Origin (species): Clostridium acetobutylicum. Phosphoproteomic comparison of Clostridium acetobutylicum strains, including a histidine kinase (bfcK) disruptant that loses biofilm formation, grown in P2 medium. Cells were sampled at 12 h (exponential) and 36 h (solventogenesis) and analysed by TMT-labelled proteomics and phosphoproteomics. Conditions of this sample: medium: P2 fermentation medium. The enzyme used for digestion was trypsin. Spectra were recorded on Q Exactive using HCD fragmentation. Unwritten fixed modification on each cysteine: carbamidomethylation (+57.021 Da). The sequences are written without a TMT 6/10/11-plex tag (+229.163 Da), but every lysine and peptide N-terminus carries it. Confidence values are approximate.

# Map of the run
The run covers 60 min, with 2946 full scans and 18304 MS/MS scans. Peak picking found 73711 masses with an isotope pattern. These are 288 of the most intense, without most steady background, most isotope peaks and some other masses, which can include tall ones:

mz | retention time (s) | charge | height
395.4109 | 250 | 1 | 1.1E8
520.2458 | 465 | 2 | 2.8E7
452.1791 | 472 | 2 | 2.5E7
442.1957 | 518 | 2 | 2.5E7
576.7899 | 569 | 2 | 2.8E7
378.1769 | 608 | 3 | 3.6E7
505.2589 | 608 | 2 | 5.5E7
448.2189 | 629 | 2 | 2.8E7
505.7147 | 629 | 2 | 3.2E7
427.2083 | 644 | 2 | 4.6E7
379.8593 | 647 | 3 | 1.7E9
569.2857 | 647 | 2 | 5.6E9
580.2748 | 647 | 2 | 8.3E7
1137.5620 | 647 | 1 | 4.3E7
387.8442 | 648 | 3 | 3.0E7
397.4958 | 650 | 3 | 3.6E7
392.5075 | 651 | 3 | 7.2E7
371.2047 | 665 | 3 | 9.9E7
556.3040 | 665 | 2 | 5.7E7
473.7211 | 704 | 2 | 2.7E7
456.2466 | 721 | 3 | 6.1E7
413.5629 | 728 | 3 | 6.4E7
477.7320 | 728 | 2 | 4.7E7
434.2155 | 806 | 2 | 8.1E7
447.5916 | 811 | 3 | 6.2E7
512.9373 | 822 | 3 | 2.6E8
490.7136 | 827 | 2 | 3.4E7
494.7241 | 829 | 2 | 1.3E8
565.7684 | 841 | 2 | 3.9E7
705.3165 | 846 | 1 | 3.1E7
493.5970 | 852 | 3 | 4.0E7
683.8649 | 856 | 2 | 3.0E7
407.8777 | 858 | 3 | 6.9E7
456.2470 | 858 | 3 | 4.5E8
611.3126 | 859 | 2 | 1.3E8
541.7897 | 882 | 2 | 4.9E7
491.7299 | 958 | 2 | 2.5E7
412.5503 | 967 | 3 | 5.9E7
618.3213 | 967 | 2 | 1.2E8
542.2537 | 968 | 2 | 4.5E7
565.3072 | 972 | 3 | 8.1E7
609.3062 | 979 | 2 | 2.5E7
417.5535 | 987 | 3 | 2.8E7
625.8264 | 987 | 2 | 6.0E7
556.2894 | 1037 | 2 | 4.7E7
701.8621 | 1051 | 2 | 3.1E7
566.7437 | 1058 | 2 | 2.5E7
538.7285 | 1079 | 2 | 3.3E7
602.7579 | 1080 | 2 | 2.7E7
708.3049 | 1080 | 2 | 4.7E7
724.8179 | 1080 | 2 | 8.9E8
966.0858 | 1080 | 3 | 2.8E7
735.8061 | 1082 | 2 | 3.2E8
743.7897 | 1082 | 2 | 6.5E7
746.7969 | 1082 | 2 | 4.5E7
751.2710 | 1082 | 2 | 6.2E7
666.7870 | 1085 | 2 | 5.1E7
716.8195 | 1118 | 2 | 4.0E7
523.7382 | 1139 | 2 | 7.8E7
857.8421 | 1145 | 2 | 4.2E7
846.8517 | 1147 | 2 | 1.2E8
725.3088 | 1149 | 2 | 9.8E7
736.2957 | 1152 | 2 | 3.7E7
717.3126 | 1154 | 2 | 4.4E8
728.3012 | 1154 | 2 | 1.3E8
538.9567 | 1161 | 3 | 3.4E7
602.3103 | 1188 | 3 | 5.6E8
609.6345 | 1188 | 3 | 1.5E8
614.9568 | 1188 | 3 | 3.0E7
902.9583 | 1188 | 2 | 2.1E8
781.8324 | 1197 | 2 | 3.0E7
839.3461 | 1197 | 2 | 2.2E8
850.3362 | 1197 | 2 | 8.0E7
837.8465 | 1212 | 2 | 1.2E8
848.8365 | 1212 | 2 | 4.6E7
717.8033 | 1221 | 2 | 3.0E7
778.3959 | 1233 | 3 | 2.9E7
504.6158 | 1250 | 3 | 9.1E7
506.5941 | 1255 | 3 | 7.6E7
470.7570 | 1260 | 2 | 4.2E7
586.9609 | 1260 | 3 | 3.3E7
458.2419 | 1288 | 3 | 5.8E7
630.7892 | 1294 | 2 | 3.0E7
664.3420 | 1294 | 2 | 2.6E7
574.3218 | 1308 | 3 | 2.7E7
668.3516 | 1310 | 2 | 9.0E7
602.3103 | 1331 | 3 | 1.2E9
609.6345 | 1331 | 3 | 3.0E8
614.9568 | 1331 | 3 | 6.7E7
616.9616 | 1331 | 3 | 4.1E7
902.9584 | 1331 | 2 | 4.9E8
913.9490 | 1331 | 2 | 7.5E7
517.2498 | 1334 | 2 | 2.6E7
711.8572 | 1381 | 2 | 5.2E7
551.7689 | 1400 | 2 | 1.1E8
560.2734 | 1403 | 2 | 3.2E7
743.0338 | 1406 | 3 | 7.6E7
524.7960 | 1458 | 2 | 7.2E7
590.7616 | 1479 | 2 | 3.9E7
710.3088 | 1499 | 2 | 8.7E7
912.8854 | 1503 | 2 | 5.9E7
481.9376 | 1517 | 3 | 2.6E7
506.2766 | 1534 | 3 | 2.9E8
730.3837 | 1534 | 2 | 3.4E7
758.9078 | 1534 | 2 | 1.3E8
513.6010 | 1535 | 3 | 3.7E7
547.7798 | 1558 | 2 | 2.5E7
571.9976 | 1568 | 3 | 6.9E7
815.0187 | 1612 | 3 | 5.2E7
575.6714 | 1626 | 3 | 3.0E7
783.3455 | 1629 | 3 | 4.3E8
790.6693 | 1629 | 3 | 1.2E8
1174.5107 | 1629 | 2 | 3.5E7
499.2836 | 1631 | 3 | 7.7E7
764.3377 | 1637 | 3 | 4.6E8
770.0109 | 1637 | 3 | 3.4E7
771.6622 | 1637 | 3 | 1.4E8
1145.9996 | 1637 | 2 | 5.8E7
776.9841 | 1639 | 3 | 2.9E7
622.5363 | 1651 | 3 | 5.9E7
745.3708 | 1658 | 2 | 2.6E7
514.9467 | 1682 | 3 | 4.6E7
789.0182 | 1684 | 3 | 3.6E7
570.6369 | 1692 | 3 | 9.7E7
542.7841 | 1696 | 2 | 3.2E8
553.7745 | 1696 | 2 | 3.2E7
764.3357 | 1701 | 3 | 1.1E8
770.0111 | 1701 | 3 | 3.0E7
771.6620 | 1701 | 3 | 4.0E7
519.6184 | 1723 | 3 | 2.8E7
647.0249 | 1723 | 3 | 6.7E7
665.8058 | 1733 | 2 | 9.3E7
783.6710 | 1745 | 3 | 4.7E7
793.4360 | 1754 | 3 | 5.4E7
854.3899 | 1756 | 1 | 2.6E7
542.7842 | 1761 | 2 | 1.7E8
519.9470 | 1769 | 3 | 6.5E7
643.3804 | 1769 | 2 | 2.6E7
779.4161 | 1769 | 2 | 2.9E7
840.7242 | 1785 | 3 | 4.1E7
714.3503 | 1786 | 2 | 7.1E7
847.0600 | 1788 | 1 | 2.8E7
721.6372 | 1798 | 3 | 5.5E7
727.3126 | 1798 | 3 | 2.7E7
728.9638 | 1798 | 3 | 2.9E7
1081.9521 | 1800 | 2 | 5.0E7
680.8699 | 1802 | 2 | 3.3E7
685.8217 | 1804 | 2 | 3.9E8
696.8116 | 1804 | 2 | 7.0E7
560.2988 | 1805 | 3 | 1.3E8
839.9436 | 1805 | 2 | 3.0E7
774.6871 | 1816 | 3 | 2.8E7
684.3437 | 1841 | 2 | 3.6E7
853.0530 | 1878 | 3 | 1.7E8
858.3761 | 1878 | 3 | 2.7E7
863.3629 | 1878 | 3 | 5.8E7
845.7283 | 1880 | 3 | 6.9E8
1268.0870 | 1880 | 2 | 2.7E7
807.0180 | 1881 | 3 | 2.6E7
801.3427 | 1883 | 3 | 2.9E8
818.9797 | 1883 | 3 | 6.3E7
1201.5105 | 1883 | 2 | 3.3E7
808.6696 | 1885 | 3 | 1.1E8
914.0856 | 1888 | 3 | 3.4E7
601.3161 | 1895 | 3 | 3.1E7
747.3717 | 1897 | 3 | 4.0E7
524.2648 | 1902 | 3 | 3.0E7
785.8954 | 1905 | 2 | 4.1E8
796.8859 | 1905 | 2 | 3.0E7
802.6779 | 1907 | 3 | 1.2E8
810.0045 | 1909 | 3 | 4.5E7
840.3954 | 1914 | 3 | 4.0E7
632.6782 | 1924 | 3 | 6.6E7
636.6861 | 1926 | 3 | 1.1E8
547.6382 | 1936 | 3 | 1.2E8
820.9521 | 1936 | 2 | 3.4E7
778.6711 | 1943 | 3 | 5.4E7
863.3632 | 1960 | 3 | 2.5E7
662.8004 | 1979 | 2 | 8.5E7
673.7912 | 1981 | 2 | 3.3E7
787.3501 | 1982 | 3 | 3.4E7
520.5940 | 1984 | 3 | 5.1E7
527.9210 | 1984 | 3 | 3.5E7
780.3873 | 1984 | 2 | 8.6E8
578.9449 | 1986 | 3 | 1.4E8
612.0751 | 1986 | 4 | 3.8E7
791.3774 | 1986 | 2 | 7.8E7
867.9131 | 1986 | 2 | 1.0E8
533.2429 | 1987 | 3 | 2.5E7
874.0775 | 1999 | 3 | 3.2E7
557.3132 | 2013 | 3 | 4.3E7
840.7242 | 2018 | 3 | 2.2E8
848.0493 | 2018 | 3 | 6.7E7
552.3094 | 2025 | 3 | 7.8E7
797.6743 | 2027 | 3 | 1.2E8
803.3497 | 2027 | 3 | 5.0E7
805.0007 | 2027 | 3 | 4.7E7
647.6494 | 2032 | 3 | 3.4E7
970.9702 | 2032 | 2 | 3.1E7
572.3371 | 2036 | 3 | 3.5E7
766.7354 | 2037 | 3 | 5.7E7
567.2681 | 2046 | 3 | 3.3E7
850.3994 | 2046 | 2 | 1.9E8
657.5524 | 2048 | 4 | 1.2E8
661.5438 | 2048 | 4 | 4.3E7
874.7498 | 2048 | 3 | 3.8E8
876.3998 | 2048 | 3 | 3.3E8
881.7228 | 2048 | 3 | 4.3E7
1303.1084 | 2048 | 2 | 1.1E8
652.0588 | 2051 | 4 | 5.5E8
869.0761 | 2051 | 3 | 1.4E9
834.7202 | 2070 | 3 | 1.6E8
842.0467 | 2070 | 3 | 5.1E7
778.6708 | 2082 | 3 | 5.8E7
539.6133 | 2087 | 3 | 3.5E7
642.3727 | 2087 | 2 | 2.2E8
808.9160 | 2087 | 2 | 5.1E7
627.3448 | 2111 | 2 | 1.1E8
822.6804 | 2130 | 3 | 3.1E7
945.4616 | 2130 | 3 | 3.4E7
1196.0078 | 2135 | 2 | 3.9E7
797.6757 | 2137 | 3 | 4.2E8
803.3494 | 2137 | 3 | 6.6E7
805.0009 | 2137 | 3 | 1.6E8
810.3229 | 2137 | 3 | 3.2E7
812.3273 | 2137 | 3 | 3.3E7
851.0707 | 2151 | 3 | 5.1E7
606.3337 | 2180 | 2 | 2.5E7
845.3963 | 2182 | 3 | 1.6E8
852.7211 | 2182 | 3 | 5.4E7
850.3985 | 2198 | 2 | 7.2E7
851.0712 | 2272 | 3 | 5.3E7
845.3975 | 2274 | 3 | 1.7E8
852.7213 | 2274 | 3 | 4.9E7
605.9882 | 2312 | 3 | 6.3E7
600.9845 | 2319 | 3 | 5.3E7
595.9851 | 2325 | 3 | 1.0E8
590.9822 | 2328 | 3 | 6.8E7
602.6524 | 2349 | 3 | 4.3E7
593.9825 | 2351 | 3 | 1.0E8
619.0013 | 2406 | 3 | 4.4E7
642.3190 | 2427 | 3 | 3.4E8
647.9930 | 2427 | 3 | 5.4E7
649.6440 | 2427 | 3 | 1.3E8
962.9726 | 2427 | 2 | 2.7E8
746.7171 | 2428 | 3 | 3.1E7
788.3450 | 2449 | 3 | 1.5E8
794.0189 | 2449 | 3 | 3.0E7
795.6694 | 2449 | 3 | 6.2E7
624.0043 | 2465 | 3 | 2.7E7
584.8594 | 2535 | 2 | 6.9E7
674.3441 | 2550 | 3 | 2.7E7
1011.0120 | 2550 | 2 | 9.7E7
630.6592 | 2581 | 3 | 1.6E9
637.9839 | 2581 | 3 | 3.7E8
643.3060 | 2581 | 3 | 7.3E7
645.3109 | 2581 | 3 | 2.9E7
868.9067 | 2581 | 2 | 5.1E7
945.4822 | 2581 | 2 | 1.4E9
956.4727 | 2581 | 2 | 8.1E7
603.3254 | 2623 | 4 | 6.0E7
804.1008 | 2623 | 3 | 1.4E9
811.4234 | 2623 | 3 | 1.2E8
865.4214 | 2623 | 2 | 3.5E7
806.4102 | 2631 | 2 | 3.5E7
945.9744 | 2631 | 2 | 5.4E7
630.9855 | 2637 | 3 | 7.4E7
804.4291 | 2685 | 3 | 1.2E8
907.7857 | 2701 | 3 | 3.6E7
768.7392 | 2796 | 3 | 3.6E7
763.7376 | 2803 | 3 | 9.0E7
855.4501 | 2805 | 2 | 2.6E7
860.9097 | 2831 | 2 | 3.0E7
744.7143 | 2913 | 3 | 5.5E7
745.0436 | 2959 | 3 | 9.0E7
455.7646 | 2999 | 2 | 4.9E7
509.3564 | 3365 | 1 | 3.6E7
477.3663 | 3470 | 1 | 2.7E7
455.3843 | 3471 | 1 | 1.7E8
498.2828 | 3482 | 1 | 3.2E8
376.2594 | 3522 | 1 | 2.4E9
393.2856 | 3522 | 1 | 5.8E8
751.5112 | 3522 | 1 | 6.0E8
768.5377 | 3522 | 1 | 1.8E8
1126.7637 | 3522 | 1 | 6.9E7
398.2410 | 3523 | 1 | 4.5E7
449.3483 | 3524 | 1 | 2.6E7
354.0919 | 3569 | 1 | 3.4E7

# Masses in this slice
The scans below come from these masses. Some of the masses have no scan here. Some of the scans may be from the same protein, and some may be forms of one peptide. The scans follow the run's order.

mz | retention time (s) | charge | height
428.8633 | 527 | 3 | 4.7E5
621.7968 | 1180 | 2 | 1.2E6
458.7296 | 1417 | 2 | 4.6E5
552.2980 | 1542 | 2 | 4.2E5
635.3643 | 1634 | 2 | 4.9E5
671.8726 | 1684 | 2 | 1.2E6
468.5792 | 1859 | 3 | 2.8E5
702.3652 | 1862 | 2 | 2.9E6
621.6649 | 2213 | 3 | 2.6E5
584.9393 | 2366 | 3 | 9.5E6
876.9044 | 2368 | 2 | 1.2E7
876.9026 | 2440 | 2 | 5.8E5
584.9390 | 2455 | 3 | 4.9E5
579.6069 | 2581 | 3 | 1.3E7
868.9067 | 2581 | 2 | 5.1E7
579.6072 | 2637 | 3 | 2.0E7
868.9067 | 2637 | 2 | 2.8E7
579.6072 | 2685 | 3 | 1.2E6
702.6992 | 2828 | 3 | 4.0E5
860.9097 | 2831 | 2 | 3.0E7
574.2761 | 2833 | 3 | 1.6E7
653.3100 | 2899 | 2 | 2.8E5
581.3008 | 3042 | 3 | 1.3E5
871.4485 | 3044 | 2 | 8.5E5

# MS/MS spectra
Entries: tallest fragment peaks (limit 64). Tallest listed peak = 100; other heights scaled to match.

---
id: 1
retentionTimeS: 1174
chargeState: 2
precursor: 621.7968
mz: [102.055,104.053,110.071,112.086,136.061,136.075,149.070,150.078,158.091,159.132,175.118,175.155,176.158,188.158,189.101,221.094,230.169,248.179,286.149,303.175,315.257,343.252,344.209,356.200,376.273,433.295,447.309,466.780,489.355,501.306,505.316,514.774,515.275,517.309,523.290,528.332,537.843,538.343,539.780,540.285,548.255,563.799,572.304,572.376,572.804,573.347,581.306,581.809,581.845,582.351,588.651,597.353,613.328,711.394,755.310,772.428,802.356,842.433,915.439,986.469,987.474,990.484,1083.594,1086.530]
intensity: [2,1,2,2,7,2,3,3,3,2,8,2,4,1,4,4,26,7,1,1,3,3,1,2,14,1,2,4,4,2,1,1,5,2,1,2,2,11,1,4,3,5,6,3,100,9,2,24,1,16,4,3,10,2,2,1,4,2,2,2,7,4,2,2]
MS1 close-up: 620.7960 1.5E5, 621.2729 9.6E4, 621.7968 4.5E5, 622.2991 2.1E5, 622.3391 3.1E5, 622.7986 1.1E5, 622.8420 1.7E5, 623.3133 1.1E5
What each peak is: imm. M (104.053), imm. R-NH3 (112.086), y1-NH3 (158.091), y1 (175.118), cleaved tag (230.169), y3-NH3 (286.149), y3 (303.175), a1 (315.257), b1 (343.252), b3 (528.332), y5 (548.255), precursor-H3PO4++ (572.804), b4-H3PO4 (597.353), b5-H3PO4 (711.394), y8-H3PO4 (802.356), b6-H3PO4 (842.433)
Rank 1: LGQS[+79.9663]NMAGR
Probability: 0.85
Protein: Acetylxylan esterase related enzyme (CA_C0529, Q97LM8)

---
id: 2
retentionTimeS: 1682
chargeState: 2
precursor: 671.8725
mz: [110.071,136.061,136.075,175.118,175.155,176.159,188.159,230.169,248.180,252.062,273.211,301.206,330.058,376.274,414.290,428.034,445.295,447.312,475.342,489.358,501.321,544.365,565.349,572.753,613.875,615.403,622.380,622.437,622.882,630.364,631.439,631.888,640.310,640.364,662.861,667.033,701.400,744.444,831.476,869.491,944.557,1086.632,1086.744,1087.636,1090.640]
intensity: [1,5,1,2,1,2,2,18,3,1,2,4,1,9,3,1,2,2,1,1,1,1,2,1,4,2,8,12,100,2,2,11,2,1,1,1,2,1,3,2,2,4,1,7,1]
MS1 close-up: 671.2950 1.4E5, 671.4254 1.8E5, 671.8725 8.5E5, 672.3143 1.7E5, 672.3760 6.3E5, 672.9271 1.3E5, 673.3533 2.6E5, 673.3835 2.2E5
What each peak is: cleaved tag (230.169), a1 (273.211), b1 (301.206), y1 (376.274), b2 (414.290), y2-H3PO4 (445.295), b3 (501.321), y3-H3PO4 (544.365), y4-H3PO4 (615.403), precursor-H3PO4++ (622.882), b4 (630.364), precursor-H2O++ (662.861), b5 (701.400), y5-H3PO4 (744.444), y6-H3PO4 (831.476), b7-H3PO4 (869.491), y7-H3PO4 (944.557)
Rank 1: ALSEAVS[+79.9663]K
Probability: 0.99
Protein: Imidazoleglycerol-phosphate dehydratase (hisB, Q97KI1)

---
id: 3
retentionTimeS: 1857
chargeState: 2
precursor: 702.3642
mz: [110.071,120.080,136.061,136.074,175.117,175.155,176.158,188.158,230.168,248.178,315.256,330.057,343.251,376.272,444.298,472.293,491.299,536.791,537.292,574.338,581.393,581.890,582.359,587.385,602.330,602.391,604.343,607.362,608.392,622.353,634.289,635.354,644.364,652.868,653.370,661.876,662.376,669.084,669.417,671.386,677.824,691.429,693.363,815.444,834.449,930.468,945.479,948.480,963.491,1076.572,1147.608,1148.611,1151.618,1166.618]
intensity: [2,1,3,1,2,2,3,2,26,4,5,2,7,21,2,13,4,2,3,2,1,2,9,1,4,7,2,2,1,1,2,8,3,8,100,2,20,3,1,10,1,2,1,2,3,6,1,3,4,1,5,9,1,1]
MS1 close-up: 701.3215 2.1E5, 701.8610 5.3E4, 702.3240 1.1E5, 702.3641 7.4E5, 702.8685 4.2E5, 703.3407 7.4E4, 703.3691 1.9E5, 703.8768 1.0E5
What each peak is: imm. Y (136.074), cleaved tag (230.168), a1 (315.256), b1 (343.251), y1 (376.272), a2 (444.298), b2 (472.293), y2 (491.299), y3-H3PO4 (574.338), a3 (607.362), b3 (635.354), precursor-H3PO4++ (653.370), y4-H3PO4 (671.386), b5-H3PO4 (815.444), y5-H3PO4 (834.449), b6-H3PO4 (930.468), y6-H3PO4 (963.491)
Rank 1: IEYPT[+79.9663]DK
Probability: 0.90
Protein: Membrane protein containing HD superfamily hydrolase domain, YQFF ortholog (CA_C1292, Q97JI8)

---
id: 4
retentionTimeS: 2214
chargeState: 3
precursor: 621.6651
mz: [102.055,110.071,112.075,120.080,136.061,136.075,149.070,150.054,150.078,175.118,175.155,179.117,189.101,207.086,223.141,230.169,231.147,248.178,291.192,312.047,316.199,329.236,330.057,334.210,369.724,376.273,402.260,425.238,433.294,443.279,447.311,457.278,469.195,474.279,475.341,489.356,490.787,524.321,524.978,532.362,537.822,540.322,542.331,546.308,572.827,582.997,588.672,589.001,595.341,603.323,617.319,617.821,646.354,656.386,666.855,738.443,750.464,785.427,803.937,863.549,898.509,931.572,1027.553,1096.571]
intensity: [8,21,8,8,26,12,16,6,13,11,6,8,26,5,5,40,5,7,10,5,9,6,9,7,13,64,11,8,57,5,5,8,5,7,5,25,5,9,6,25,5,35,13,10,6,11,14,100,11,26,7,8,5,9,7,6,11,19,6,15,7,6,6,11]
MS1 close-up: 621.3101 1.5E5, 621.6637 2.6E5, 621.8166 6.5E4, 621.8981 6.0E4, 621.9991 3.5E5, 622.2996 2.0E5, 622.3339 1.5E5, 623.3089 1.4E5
What each peak is: imm. E (102.055), imm. H (110.071), cleaved tag (230.169), b1 (329.236), y5-H3PO4++ (369.724), y1 (376.273), y2 (433.294), b2 (443.279), y7-H3PO4++ (490.787), y3 (532.362), precursor-H3PO4+++ (589.001), b9-H3PO4++ (617.319), b9-H3PO4++ M+1 (617.821), b4 (656.386), b10-H3PO4++ (666.855), y5-H3PO4 (738.443), b5 (785.427), b6 (898.509), b7 (1027.553), b8-H3PO4 (1096.571)
Rank 1: VNVNELES[+79.9663]HVGK
Probability: 0.99
Protein: Glycosyltransferase domain containing protein (CA_C2327, Q97GN9)

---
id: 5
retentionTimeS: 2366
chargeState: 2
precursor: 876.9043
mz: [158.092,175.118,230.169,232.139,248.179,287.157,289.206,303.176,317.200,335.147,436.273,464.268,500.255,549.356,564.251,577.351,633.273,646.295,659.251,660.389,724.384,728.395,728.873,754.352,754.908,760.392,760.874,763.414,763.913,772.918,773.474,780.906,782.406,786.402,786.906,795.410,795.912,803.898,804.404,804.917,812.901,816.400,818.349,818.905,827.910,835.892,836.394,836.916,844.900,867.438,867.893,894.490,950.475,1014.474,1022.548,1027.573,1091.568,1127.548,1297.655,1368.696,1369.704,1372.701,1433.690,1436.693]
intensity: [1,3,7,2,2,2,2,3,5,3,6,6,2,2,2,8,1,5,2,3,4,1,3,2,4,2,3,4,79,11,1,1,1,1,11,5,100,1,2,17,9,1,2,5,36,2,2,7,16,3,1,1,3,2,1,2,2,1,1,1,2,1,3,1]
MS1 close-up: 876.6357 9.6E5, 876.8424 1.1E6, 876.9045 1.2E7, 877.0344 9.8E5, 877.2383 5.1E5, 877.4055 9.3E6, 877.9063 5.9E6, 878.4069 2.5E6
What each peak is: y1-NH3 (158.092), y1 (175.118), cleaved tag (230.169), y2 (232.139), a1 (289.206), y3 (303.176), b1 (317.200), a2 (436.273), b2 (464.268), y5-CH4SO (500.255), a3 (549.356), y5 (564.251), b3 (577.351), y6-H3PO4 (633.273), b4-CH4SO (660.389), b4 (724.384), b5-CH4SO (773.474), y8-H3PO4 (818.349), precursor-H3PO4++ (827.910), precursor-CH4SO++ (844.900), precursor-H2O++ (867.893), b6 (894.490), b7 (1022.548), b8-H3PO4 (1091.568)
Rank 1: SFLM[+15.9949]LGQS[+79.9663]NM[+15.9949]AGR
Probability: 0.99
Protein: Acetylxylan esterase related enzyme (CA_C0529, Q97LM8)

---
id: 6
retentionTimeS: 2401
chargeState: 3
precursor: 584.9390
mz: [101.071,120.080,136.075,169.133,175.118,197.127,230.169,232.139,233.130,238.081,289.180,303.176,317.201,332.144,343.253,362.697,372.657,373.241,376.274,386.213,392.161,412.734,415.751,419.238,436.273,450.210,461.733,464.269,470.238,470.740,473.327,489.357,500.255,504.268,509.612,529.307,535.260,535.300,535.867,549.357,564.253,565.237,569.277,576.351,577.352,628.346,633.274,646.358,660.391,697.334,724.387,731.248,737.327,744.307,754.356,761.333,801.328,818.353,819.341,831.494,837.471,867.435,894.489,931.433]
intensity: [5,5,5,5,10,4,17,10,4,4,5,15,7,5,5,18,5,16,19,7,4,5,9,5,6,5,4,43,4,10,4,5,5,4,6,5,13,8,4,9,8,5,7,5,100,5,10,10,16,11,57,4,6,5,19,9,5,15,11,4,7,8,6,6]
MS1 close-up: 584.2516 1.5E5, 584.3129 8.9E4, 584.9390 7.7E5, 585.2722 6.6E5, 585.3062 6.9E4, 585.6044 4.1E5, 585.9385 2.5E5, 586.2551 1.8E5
The same neutral mass as scan 5, at another charge. The peaks in common include that scan's b2, b3, b4, b6, y1, y2, y3 and y5.
What each peak is: imm. Q (101.071), imm. F (120.080), y1 (175.118), cleaved tag (230.169), y2 (232.139), y3 (303.176), b1 (317.201), y4-CH4SO (386.213), a2 (436.273), y4 (450.210), b2 (464.269), y5-CH4SO (500.255), a3 (549.357), y5 (564.253), b3 (577.352), y6-H3PO4 (633.274), b4-CH4SO (660.391), b4 (724.387), y6 (731.248), y7-H3PO4 (761.333), y8-H3PO4 (818.353), b5 (837.471), b6 (894.489), y9-H3PO4 (931.433)
Rank 1: SFLM[+15.9949]LGQS[+79.9663]NM[+15.9949]AGR
Probability: 0.99
Protein: Acetylxylan esterase related enzyme (CA_C0529, Q97LM8)

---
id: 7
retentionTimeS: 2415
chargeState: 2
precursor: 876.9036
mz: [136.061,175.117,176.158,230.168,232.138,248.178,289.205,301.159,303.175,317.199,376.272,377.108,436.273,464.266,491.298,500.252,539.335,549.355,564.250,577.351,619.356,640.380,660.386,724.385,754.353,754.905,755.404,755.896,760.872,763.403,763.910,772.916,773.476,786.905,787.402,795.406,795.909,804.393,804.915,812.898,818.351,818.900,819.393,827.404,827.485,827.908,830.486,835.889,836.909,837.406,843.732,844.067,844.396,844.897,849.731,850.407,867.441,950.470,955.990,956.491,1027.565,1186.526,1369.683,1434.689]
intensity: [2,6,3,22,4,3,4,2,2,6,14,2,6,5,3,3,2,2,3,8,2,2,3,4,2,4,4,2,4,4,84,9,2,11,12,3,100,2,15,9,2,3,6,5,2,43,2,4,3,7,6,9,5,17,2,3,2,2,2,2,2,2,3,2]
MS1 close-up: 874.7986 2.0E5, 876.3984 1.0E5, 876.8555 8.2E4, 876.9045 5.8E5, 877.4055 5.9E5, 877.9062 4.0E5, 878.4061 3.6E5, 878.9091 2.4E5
The same precursor as scan 5. Recurring here: scan 5's b1, b2, b3, b4, y1, y2, y3 and y5.
What each peak is: y1 (175.117), cleaved tag (230.168), y2 (232.138), a1 (289.205), y3 (303.175), b1 (317.199), a2 (436.273), b2 (464.266), y5-CH4SO (500.252), a3 (549.355), y5 (564.250), b3 (577.351), b4-CH4SO (660.386), b4 (724.385), y8-H3PO4 (818.351), precursor-H3PO4++ (827.908), b6-CH4SO (830.486), precursor-CH4SO++ (844.897)
Rank 1: SFLM[+15.9949]LGQS[+79.9663]NM[+15.9949]AGR
Probability: 0.99
Protein: Acetylxylan esterase related enzyme (CA_C0529, Q97LM8)

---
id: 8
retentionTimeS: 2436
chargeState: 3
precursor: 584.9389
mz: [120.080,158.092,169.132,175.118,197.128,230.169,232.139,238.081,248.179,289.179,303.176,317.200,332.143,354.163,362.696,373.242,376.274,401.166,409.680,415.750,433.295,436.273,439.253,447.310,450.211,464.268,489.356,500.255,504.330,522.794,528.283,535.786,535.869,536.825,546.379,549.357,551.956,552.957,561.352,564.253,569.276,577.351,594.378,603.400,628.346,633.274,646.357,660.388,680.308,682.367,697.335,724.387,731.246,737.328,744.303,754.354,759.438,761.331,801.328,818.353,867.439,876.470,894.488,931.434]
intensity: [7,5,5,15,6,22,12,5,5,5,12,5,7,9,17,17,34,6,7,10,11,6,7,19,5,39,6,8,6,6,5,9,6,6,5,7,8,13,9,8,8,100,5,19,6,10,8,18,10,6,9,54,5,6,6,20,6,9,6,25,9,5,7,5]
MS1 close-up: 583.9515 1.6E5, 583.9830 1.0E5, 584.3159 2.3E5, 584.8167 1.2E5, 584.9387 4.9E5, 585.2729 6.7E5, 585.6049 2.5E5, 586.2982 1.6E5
Same precursor as scan 6. Shared peaks include that scan's b4, b6, y1, y2, y3, y4, y5 and y6.
What each peak is: imm. F (120.080), y1-NH3 (158.092), y1 (175.118), cleaved tag (230.169), y2 (232.139), y3 (303.176), b1 (317.200), y8-H3PO4++ (409.680), a2 (436.273), y4 (450.211), b2 (464.268), y5-CH4SO (500.255), a3 (549.357), y5 (564.253), b3 (577.351), y6-H3PO4 (633.274), b4-CH4SO (660.388), b4 (724.387), y6 (731.246), y7-H3PO4 (761.331), y8-H3PO4 (818.353), b6 (894.488), y9-H3PO4 (931.434)
Rank 1: SFLM[+15.9949]LGQS[+79.9663]NM[+15.9949]AGR
Probability: 0.99
Protein: Acetylxylan esterase related enzyme (CA_C0529, Q97LM8)

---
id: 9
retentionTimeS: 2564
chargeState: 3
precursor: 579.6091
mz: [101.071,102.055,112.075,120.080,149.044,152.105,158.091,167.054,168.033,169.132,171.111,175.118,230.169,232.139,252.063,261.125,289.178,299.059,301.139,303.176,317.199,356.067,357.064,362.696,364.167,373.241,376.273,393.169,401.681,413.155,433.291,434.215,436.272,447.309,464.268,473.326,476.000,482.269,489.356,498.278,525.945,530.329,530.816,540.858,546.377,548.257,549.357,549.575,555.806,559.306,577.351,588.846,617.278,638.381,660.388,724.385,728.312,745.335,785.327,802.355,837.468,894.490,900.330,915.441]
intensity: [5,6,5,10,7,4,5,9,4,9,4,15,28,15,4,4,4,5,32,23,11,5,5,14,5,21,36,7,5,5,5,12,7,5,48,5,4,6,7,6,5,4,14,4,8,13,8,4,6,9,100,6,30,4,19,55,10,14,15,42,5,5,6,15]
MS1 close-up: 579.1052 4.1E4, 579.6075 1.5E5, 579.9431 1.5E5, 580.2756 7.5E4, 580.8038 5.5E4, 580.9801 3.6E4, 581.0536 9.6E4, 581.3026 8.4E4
Relative to scan 7, the neutral mass is about 15.99 Da lighter. The peaks in common include scan 7's b1, b2, b3, b4, y1, y2 and y3. Moved by the same mass: scan 7's y5 to 548.257.
What each peak is: imm. Q (101.071), imm. F (120.080), y1-NH3 (158.091), internal LG (171.111), y1 (175.118), cleaved tag (230.169), y2 (232.139), internal LM[+15.9949] (261.125), y3 (303.176), b1 (317.199), y8-H3PO4++ (401.681), y7-H2O++ (413.155), y4 (434.215), a2 (436.272), b2 (464.268), y5 (548.257), a3 (549.357), b3 (577.351), y6-H3PO4 (617.278), b4-CH4SO (660.388), b4 (724.385), y7-H3PO4 (745.335), y8-H3PO4 (802.355), b5 (837.468), b6 (894.490), y8 (900.330), y9-H3PO4 (915.441)
Rank 1: SFLM[+15.9949]LGQS[+79.9663]NMAGR
Probability: 0.99
Protein: Acetylxylan esterase related enzyme (CA_C0529, Q97LM8)

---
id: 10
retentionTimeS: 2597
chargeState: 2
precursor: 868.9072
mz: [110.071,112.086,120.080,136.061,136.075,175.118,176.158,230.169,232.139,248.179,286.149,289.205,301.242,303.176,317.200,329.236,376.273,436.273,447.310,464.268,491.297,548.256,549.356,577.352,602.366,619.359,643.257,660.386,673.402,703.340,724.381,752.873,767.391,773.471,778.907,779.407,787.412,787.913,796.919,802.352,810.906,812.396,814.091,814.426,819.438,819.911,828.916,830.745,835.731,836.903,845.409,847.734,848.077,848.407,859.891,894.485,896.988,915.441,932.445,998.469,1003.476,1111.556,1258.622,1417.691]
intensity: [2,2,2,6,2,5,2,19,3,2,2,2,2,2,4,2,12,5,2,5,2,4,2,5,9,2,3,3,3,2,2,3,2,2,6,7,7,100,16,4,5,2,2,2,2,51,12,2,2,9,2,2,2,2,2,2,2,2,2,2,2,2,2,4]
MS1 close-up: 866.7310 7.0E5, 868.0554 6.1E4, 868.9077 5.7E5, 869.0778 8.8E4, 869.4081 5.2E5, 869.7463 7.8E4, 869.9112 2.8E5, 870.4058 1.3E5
Same neutral mass as scan 9, in a different charge state. The peaks in common include that scan's b2, b3, b4, b6, y1, y2, y3 and y5.
What each peak is: imm. R-NH3 (112.086), imm. F (120.080), y1 (175.118), cleaved tag (230.169), y2 (232.139), y3-NH3 (286.149), a1 (289.205), y3 (303.176), b1 (317.200), a2 (436.273), b2 (464.268), y5 (548.256), a3 (549.356), b3 (577.352), b4-CH4SO (660.386), b4 (724.381), b5-CH4SO (773.471), y8-H3PO4 (802.352), precursor-H3PO4++ (819.911), precursor-CH4SO++ (836.903), precursor-H2O++ (859.891), b6 (894.485), y9-H3PO4 (915.441)
Rank 1: SFLM[+15.9949]LGQS[+79.9663]NMAGR
Probability: 0.99
Protein: Acetylxylan esterase related enzyme (CA_C0529, Q97LM8)

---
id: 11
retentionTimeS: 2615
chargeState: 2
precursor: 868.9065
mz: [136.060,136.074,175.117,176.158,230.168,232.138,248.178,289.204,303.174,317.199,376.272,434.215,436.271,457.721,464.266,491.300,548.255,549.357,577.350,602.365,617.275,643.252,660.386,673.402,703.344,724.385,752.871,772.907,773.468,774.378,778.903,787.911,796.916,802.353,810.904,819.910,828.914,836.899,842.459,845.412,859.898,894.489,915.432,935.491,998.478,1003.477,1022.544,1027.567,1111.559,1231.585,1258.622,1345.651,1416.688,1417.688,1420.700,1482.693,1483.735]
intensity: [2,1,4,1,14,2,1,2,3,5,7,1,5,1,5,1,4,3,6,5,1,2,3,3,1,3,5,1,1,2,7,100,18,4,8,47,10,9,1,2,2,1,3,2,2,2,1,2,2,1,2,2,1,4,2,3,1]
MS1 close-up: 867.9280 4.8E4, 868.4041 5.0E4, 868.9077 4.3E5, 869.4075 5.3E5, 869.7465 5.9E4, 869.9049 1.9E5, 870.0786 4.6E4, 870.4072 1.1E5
The same precursor as scan 10 and at about the same time. Shared peaks include scan 10's b2, b3, b4, b6, y1, y2, y3 and y5.
What each peak is: y1 (175.117), cleaved tag (230.168), y2 (232.138), a1 (289.204), y3 (303.174), b1 (317.199), y4 (434.215), a2 (436.271), b2 (464.266), y5 (548.255), a3 (549.357), b3 (577.350), y6-H3PO4 (617.275), b4-CH4SO (660.386), b4 (724.385), b5-CH4SO (773.468), y8-H3PO4 (802.353), precursor-H3PO4++ (819.910), precursor-CH4SO++ (836.899), precursor-H2O++ (859.898), b6 (894.489), y9-H3PO4 (915.432), b7 (1022.544)
Rank 1: SFLM[+15.9949]LGQS[+79.9663]NMAGR
Probability: 0.99
Protein: Acetylxylan esterase related enzyme (CA_C0529, Q97LM8)

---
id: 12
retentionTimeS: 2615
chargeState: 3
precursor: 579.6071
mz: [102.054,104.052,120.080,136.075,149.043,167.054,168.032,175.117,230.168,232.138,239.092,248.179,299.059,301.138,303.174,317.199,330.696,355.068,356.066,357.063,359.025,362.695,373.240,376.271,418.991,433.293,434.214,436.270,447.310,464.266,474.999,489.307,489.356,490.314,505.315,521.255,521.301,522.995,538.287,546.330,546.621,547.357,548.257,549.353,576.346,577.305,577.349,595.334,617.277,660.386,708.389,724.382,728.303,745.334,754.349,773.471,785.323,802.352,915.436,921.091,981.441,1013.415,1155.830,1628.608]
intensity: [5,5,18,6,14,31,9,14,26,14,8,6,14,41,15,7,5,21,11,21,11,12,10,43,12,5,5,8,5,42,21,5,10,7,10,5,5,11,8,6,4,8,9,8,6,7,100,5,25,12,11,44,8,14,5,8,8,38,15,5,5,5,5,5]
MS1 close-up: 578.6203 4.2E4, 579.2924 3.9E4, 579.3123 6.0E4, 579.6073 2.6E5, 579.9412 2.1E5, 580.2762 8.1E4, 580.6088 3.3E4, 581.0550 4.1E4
Same neutral mass as scan 10, in a different charge state and at about the same time. Shared peaks include scan 10's b1, b2, b3, b4, y1, y2, y3 and y5.
What each peak is: imm. M (104.052), imm. F (120.080), y1 (175.117), cleaved tag (230.168), y2 (232.138), y3 (303.174), b1 (317.199), y4 (434.214), a2 (436.270), b2 (464.266), y5 (548.257), a3 (549.353), b3 (577.349), y6-H3PO4 (617.277), b4-CH4SO (660.386), b4 (724.382), y7-H3PO4 (745.334), b5-CH4SO (773.471), y8-H3PO4 (802.352), y9-H3PO4 (915.436), y9 (1013.415)
Rank 1: SFLM[+15.9949]LGQS[+79.9663]NMAGR
Probability: 0.99
Protein: Acetylxylan esterase related enzyme (CA_C0529, Q97LM8)

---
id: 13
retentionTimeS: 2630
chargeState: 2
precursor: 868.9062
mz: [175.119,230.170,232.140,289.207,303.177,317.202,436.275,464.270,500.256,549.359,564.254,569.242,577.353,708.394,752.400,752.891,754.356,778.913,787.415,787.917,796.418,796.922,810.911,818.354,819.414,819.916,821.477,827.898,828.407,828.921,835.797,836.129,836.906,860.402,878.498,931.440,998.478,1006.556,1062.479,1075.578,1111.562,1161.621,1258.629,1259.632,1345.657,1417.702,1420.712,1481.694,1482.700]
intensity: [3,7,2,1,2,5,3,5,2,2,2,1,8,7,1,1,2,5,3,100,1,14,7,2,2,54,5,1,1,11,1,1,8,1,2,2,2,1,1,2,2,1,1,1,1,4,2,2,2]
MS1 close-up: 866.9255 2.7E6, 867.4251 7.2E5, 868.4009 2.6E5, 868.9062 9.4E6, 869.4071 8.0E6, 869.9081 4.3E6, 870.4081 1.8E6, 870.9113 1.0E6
The same precursor as scan 11 and at about the same time. A modification may sit on another residue here, which would move the fragments between the two sites. Shared peaks include scan 11's b1, b2, b3, y1, y2 and y3.
What each peak is: y1 (175.119), cleaved tag (230.170), y2 (232.140), a1 (289.207), y3 (303.177), b1 (317.202), a2 (436.275), b2 (464.270), y5-CH4SO (500.256), a3 (549.359), y5 (564.254), b3 (577.353), b4 (708.394), y8-H3PO4 (818.354), precursor-H3PO4++ (819.916), b5 (821.477), precursor-CH4SO++ (836.906), b6 (878.498), y9-H3PO4 (931.440), b7 (1006.556), y10-H3PO4 (1062.479), b8-H3PO4 (1075.578)
Rank 1: SFLMLGQS[+79.9663]NM[+15.9949]AGR
Probability: 0.99
Protein: Acetylxylan esterase related enzyme (CA_C0529, Q97LM8)

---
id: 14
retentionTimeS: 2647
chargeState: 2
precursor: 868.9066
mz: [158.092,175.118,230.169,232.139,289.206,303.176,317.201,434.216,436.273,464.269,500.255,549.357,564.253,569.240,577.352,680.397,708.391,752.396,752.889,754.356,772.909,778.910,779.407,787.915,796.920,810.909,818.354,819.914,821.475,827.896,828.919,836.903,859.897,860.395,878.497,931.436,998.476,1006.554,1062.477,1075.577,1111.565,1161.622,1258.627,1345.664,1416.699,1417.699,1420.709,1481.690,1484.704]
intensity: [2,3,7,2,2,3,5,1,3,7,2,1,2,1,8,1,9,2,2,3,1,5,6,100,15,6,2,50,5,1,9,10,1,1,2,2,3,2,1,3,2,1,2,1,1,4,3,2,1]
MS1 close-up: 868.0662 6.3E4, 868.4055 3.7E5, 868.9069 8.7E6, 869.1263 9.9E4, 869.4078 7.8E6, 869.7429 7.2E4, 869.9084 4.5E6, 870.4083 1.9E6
Same precursor as scan 11. A modification may sit on another residue here, which would move the fragments between the two sites. Recurring here: scan 11's b1, b2, b3, y1, y2 and y3.
What each peak is: y1-NH3 (158.092), y1 (175.118), cleaved tag (230.169), y2 (232.139), a1 (289.206), y3 (303.176), b1 (317.201), a2 (436.273), b2 (464.269), y5-CH4SO (500.255), a3 (549.357), y5 (564.253), b3 (577.352), a4 (680.397), b4 (708.391), y8-H3PO4 (818.354), precursor-H3PO4++ (819.914), b5 (821.475), precursor-CH4SO++ (836.903), precursor-H2O++ (859.897), precursor-NH3++ (860.395), b6 (878.497), y9-H3PO4 (931.436), b7 (1006.554), y10-H3PO4 (1062.477), b8-H3PO4 (1075.577)
Rank 1: SFLMLGQS[+79.9663]NM[+15.9949]AGR
Probability: 0.99
Protein: Acetylxylan esterase related enzyme (CA_C0529, Q97LM8)

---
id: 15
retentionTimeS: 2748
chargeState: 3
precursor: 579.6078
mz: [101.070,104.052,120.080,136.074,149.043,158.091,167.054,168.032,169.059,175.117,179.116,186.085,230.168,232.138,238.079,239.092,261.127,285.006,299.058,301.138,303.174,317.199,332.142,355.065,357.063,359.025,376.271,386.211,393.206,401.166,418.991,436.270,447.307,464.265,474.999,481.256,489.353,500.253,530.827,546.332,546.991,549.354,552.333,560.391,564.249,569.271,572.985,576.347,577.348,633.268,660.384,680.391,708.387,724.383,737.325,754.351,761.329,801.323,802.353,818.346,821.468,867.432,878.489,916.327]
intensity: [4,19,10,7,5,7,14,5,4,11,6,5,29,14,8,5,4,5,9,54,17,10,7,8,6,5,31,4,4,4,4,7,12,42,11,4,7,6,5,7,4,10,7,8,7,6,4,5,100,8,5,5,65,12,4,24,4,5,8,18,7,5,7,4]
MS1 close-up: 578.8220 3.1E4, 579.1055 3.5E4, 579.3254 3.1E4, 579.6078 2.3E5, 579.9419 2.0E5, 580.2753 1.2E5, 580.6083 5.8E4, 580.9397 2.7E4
The same neutral mass as scan 10, in a different charge state, but 3 min later. A modification may sit on another residue here, which would move the fragments between the two sites. Recurring here: that scan's b1, b2, b3, y1, y2 and y3.
What each peak is: imm. Q (101.070), imm. M (104.052), imm. F (120.080), y1-NH3 (158.091), y1 (175.117), internal GQ (186.085), cleaved tag (230.168), y2 (232.138), y3 (303.174), b1 (317.199), y4-CH4SO (386.211), a2 (436.270), b2 (464.265), y5-CH4SO (500.253), a3 (549.354), y5 (564.249), b3 (577.348), y6-H3PO4 (633.268), a4 (680.391), b4 (708.387), y7-H3PO4 (761.329), y8-H3PO4 (818.346), b5 (821.468), b6 (878.489), y8 (916.327)
Rank 1: SFLMLGQS[+79.9663]NM[+15.9949]AGR
Probability: 0.99
Protein: Acetylxylan esterase related enzyme (CA_C0529, Q97LM8)

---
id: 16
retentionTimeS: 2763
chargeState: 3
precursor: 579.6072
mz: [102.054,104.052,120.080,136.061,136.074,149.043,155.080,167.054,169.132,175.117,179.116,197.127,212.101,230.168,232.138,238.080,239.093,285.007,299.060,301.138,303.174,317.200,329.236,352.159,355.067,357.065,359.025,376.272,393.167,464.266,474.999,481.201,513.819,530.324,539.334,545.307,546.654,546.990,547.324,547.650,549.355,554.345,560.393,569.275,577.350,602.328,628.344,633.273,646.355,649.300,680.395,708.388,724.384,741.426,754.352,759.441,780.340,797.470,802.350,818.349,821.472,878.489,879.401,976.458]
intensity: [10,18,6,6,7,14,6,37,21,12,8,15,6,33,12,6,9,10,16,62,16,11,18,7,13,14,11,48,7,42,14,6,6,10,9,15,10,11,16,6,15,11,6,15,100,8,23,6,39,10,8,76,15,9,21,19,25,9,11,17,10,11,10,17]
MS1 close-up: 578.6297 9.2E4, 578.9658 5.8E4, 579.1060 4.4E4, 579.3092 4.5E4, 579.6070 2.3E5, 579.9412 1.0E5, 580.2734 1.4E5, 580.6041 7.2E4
The same neutral mass as scan 10, in a different charge state, but 3 min later. A modification may sit on another residue here, which would move the fragments between the two sites. The peaks in common include that scan's b1, b2, b3, y1, y2 and y3.
What each peak is: imm. M (104.052), imm. F (120.080), y1 (175.117), cleaved tag (230.168), y2 (232.138), y3 (303.174), b1 (317.200), b2 (464.266), a3 (549.355), b3 (577.350), y6-H3PO4 (633.273), a4 (680.395), b4 (708.388), y8-H3PO4 (818.349), b5 (821.472), b6 (878.489)
Rank 1: SFLMLGQS[+79.9663]NM[+15.9949]AGR
Probability: 0.99
Protein: Acetylxylan esterase related enzyme (CA_C0529, Q97LM8)

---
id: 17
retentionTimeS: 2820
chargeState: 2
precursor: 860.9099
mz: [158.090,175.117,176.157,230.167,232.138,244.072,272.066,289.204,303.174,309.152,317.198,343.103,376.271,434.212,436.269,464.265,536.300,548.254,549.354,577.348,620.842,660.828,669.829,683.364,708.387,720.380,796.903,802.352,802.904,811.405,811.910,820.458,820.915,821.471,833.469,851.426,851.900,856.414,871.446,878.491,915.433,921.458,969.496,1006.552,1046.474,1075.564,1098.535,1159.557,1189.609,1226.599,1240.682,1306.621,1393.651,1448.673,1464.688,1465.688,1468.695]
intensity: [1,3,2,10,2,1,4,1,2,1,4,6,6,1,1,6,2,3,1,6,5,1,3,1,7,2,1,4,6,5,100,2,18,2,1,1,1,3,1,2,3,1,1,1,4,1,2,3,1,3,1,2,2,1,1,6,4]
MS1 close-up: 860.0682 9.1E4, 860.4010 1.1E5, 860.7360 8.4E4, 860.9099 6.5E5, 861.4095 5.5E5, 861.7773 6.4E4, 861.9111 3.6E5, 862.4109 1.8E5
Compared with scan 13, the neutral mass is about 15.99 Da lighter. Recurring here: that scan's b3, b4, b5, b6, b7, y1, y2 and y3. Shifted by that mass: scan 13's y5 to 548.254.
What each peak is: y1-NH3 (158.090), y1 (175.117), cleaved tag (230.167), y2 (232.138), a1 (289.204), y3 (303.174), b1 (317.198), y4 (434.212), a2 (436.269), b2 (464.265), y5 (548.254), a3 (549.354), b3 (577.348), b4 (708.387), y8-H3PO4 (802.352), precursor-H3PO4++ (811.910), b5 (821.471), precursor-H2O++ (851.900), b6 (878.491), y9-H3PO4 (915.433), b7 (1006.552), y10-H3PO4 (1046.474), b8-H3PO4 (1075.564), y11-H3PO4 (1159.557), b9-H3PO4 (1189.609), y12-H3PO4 (1306.621)
Rank 1: SFLMLGQS[+79.9663]NMAGR
Probability: 0.99
Protein: Acetylxylan esterase related enzyme (CA_C0529, Q97LM8)

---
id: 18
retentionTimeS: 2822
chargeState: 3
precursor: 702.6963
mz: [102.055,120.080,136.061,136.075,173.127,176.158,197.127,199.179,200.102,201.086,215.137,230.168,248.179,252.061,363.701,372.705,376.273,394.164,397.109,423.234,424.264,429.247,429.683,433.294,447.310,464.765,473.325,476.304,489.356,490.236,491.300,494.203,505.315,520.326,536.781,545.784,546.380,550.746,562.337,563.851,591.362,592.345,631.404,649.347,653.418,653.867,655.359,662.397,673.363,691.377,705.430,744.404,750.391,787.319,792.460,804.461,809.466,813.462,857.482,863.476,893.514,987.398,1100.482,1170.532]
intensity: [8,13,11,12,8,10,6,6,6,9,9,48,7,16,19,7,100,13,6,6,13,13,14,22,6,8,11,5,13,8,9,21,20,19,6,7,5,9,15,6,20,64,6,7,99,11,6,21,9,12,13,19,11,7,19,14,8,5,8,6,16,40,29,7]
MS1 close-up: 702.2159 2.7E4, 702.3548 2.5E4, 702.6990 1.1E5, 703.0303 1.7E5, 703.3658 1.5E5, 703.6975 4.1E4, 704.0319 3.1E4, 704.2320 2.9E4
What each peak is: imm. E (102.055), imm. Y (136.075), cleaved tag (230.168), y1 (376.273), y2 (491.300), y3 (562.337), b4 (649.347), y4-H2O (673.363), y4 (691.377), b5 (750.391), y5 (804.461), b6 (863.476), b9-H2O (1170.532)
Rank 1: AQGYTIGT[+79.9663]SLLEADK selected as M+1
Probability: 0.50
Runners-up: AQGYTIGTS[+79.9663]LLEADK selected as M+1 (confidence 0.30)
The site of the modification is ambiguous.
Protein: Phosphoglycerate kinase (pgk, O52632), if the peptide is right

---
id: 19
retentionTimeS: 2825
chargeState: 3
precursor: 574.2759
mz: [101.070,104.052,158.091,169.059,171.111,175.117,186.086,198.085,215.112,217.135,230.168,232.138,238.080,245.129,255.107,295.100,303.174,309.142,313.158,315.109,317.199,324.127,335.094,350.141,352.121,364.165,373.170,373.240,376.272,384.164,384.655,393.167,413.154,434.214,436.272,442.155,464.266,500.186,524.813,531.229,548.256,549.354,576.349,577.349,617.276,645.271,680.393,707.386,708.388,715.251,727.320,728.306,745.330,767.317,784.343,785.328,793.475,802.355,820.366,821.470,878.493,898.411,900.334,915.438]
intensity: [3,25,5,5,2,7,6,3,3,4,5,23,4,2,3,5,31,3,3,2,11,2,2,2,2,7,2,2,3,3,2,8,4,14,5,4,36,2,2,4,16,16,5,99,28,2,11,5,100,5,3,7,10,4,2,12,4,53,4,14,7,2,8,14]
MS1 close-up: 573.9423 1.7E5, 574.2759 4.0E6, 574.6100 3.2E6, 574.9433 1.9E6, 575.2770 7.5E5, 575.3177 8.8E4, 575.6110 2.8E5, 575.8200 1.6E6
The same neutral mass as scan 17, at another charge and at about the same time. Recurring here: that scan's b4, b5, b6, y1, y2, y3, y4 and y5.
What each peak is: imm. Q (101.070), imm. M (104.052), y1-NH3 (158.091), internal LG (171.111), y1 (175.117), internal GQ (186.086), y2-NH3 (215.112), internal LM-CO (217.135), cleaved tag (230.168), y2 (232.138), internal LM (245.129), y3 (303.174), y6-H3PO4++ (309.142), b1 (317.199), y7-H3PO4++ (373.170), y7-H2O++ (413.154), y4 (434.214), a2 (436.272), y8-NH3++ (442.155), b2 (464.266), y5-NH3 (531.229), y5 (548.256), a3 (549.354), b3 (577.349), y6-H3PO4 (617.276), a4 (680.393), b4 (708.388), y6 (715.251), y7-H3PO4 (745.330), a5 (793.475), y8-H3PO4 (802.355), b5 (821.470), b6 (878.493), y8 (900.334), y9-H3PO4 (915.438)
Rank 1: SFLMLGQS[+79.9663]NMAGR
Probability: 0.99
Protein: Acetylxylan esterase related enzyme (CA_C0529, Q97LM8)

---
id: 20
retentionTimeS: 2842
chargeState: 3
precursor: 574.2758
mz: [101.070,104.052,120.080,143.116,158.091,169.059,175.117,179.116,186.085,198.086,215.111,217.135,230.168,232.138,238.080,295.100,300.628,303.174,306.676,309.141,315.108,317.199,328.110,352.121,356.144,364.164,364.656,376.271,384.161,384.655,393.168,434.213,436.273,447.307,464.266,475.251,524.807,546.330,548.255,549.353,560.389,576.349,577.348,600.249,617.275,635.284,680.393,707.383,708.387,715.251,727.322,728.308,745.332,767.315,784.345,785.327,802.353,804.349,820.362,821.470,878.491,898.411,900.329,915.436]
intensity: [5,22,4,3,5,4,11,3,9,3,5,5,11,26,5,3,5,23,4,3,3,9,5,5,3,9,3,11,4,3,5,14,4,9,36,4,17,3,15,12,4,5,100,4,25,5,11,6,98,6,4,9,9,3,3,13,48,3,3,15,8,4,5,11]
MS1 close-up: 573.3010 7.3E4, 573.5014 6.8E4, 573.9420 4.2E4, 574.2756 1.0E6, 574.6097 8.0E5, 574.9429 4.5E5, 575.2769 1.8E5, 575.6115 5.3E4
The same precursor as scan 19 and at about the same time. The peaks in common include scan 19's b6, y1, y2, y3, y4, y5, y6 and y8.
What each peak is: imm. Q (101.070), imm. M (104.052), imm. F (120.080), y1-NH3 (158.091), y1 (175.117), internal GQ (186.085), y2-NH3 (215.111), cleaved tag (230.168), y2 (232.138), y3 (303.174), y6-H3PO4++ (309.141), b1 (317.199), y4 (434.213), a2 (436.273), b2 (464.266), y5 (548.255), a3 (549.353), b3 (577.348), y6-H3PO4 (617.275), a4 (680.393), b4 (708.387), y6 (715.251), y7-H3PO4 (745.332), y8-H3PO4 (802.353), b5 (821.470), b6 (878.491), y8 (900.329), y9-H3PO4 (915.436)
Rank 1: SFLMLGQS[+79.9663]NMAGR
Probability: 0.99
Protein: Acetylxylan esterase related enzyme (CA_C0529, Q97LM8)

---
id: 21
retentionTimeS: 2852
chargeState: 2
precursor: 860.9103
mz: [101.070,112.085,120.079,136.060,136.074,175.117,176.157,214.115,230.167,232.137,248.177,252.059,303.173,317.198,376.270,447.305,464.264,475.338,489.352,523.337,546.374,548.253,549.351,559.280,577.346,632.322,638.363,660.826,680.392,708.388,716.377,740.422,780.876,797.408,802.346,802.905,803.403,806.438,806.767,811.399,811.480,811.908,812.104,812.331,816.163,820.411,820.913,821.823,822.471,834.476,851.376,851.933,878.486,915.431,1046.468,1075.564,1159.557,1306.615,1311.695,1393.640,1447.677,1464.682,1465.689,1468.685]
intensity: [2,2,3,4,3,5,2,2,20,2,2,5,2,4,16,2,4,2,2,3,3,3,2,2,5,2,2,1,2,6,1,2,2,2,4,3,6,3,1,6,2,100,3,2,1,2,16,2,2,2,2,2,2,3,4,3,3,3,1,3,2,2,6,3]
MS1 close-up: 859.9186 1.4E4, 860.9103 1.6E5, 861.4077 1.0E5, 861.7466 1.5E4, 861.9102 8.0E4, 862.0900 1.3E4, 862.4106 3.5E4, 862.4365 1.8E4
Same neutral mass as scan 19, at another charge and at about the same time. Recurring here: scan 19's b2, b3, b4, b6, y1, y2, y3 and y5.
What each peak is: imm. Q (101.070), imm. R-NH3 (112.085), imm. F (120.079), y1 (175.117), cleaved tag (230.167), y2 (232.137), y3 (303.173), b1 (317.198), b2 (464.264), y5 (548.253), a3 (549.351), b3 (577.346), a4 (680.392), b4 (708.388), y8-H3PO4 (802.346), precursor-H3PO4++ (811.908), b6 (878.486), y9-H3PO4 (915.431), y10-H3PO4 (1046.468), b8-H3PO4 (1075.564), y11-H3PO4 (1159.557), y12-H3PO4 (1306.615)
Rank 1: SFLMLGQS[+79.9663]NMAGR
Probability: 0.99
Protein: Acetylxylan esterase related enzyme (CA_C0529, Q97LM8)

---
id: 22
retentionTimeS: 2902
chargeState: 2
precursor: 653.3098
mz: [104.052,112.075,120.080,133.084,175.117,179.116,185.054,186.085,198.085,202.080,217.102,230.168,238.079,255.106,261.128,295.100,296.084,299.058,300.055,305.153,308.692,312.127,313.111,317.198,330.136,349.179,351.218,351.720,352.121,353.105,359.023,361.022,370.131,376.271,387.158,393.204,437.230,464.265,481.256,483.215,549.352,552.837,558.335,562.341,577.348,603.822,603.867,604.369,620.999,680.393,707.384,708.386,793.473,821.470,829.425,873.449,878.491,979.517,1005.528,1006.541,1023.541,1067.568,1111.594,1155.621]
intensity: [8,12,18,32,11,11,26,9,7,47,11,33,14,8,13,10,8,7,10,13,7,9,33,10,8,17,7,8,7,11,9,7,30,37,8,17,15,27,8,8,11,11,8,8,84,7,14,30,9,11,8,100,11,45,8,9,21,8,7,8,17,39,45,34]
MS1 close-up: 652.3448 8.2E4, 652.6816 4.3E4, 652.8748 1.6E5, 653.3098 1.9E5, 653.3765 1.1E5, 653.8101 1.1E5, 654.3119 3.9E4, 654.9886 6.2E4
Relative to scan 17, the neutral mass is about 415.20 Da lighter. Shared peaks include that scan's b1, b2, b3, b4, b5, b6 and b7.
What each peak is: imm. M (104.052), imm. F (120.080), y2-H3PO4 (202.080), cleaved tag (230.168), y2 (300.055), b1 (317.198), y3-H3PO4 (330.136), y4-H3PO4 (387.158), b2 (464.265), a3 (549.352), b3 (577.348), a4 (680.393), b4 (708.386), a5 (793.473), b5 (821.470), b6 (878.491), b7 (1006.541)
Rank 1: SFLMLGQS[+79.9663]N
Probability: 0.99
Protein: Acetylxylan esterase related enzyme (CA_C0529, Q97LM8)

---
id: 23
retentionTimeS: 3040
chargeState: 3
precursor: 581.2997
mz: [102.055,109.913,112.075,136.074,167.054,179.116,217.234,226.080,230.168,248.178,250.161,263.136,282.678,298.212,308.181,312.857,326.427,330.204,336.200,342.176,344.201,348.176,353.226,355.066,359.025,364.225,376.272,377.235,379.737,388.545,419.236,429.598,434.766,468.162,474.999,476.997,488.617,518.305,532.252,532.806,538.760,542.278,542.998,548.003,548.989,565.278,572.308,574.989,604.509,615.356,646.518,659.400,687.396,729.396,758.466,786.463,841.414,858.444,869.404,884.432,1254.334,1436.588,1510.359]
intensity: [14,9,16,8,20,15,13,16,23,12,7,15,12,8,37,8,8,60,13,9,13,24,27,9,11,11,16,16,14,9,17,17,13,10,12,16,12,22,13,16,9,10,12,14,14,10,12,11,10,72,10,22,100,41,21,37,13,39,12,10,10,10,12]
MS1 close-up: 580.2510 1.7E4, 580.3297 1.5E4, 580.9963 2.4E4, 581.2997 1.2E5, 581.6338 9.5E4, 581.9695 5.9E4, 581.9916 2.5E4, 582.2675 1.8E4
What each peak is: imm. E (102.055), cleaved tag (230.168), y2 (263.136), y5++ (308.181), internal PVR (353.226), b1 (377.235), y3 (419.236), y4 (518.305), y5 (615.356), b5-H3PO4 (687.396), y6 (729.396), b6-H3PO4 (786.463), y7-NH3 (841.414), y7 (858.444), b6 (884.432)
Rank 1: FLGS[+79.9663]AVENPVRPF
Probability: 0.99
Protein: Phosphoglycerate kinase (pgk, O52632)

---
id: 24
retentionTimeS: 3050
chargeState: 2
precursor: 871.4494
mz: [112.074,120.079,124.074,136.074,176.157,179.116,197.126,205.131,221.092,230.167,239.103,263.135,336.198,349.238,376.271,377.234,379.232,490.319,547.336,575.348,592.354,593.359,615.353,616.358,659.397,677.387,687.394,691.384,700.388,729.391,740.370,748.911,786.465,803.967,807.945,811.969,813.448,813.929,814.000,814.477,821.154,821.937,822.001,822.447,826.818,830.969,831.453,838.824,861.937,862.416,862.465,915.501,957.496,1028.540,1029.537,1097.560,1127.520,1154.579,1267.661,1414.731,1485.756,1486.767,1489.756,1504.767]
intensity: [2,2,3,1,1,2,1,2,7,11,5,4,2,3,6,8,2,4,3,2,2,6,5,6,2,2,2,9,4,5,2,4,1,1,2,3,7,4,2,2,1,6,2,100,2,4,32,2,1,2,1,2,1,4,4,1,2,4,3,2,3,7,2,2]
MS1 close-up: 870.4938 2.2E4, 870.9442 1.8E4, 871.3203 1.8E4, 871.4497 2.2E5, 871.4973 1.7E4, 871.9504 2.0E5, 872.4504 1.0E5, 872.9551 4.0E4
The same neutral mass as scan 23, in a different charge state and at about the same time. Recurring here: scan 23's b1, y2, y5 and y6.
What each peak is: imm. F (120.079), internal PV (197.126), cleaved tag (230.167), y2 (263.135), a1 (349.238), b1 (377.234), b2 (490.319), b3 (547.336), y5 (615.353), b4-H3PO4 (616.358), b5-H3PO4 (687.394), b11-H3PO4++ (691.384), y6 (729.391), b11++ (740.370), b6-H3PO4 (786.465), precursor-H3PO4++ (822.447), b7-H3PO4 (915.501), y8 (957.496), y9 (1028.540), b8-H3PO4 (1029.537), y10-H3PO4 (1097.560), b8 (1127.520), y11-H3PO4 (1154.579), y12-H3PO4 (1267.661)
Rank 1: FLGS[+79.9663]AVENPVRPF
Probability: 0.99
Protein: Phosphoglycerate kinase (pgk, O52632)

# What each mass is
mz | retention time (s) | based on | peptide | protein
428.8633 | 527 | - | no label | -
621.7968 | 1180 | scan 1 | LGQS[+79.9663]NMAGR | Acetylxylan esterase related enzyme (Q97LM8)
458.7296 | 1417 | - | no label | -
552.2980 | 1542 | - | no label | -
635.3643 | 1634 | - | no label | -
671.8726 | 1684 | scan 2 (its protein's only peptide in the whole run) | ALSEAVS[+79.9663]K | hisB (rests on one peptide)
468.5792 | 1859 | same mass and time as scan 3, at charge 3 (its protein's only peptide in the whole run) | IEYPT[+79.9663]DK | Membrane protein containing HD superfamily hydrolase domain, YQFF ortholog (Q97JI8) (rests on one peptide)
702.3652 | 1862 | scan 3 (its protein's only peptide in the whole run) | IEYPT[+79.9663]DK | Membrane protein containing HD superfamily hydrolase domain, YQFF ortholog (Q97JI8) (rests on one peptide)
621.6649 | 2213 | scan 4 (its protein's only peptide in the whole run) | VNVNELES[+79.9663]HVGK | Glycosyltransferase domain containing protein (Q97GN9) (rests on one peptide)
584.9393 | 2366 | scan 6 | SFLM[+15.9949]LGQS[+79.9663]NM[+15.9949]AGR | Acetylxylan esterase related enzyme (Q97LM8)
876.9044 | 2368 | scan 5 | SFLM[+15.9949]LGQS[+79.9663]NM[+15.9949]AGR | Acetylxylan esterase related enzyme (Q97LM8)
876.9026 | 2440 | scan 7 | SFLM[+15.9949]LGQS[+79.9663]NM[+15.9949]AGR | Acetylxylan esterase related enzyme (Q97LM8)
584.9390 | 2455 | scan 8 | SFLM[+15.9949]LGQS[+79.9663]NM[+15.9949]AGR | Acetylxylan esterase related enzyme (Q97LM8)
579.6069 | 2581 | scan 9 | SFLM[+15.9949]LGQS[+79.9663]NMAGR | Acetylxylan esterase related enzyme (Q97LM8)
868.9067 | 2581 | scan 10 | SFLM[+15.9949]LGQS[+79.9663]NMAGR | Acetylxylan esterase related enzyme (Q97LM8)
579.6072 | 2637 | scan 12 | SFLM[+15.9949]LGQS[+79.9663]NMAGR | Acetylxylan esterase related enzyme (Q97LM8)
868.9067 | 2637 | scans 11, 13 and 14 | SFLM[+15.9949]LGQS[+79.9663]NMAGR | Acetylxylan esterase related enzyme (Q97LM8)
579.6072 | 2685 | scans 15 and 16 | SFLMLGQS[+79.9663]NM[+15.9949]AGR | Acetylxylan esterase related enzyme (Q97LM8)
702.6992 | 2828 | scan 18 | AQGYTIGT[+79.9663]SLLEADK selected as M+1 (uncertain) | pgk, if the peptide is right
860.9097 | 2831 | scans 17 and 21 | SFLMLGQS[+79.9663]NMAGR | Acetylxylan esterase related enzyme (Q97LM8)
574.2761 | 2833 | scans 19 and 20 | SFLMLGQS[+79.9663]NMAGR | Acetylxylan esterase related enzyme (Q97LM8)
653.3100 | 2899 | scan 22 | SFLMLGQS[+79.9663]N | Acetylxylan esterase related enzyme (Q97LM8)
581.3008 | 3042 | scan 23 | FLGS[+79.9663]AVENPVRPF | pgk
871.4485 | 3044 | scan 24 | FLGS[+79.9663]AVENPVRPF | pgk

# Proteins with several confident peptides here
- Scans 1, 5, 6, 7, 8, 9, 10, 11, 12, 13, 14, 15, 16, 17, 19, 20, 21 and 22: 3 peptides of Acetylxylan esterase related enzyme (CA_C0529, Q97LM8). These scans cover residues 4-16 of its 282 residues.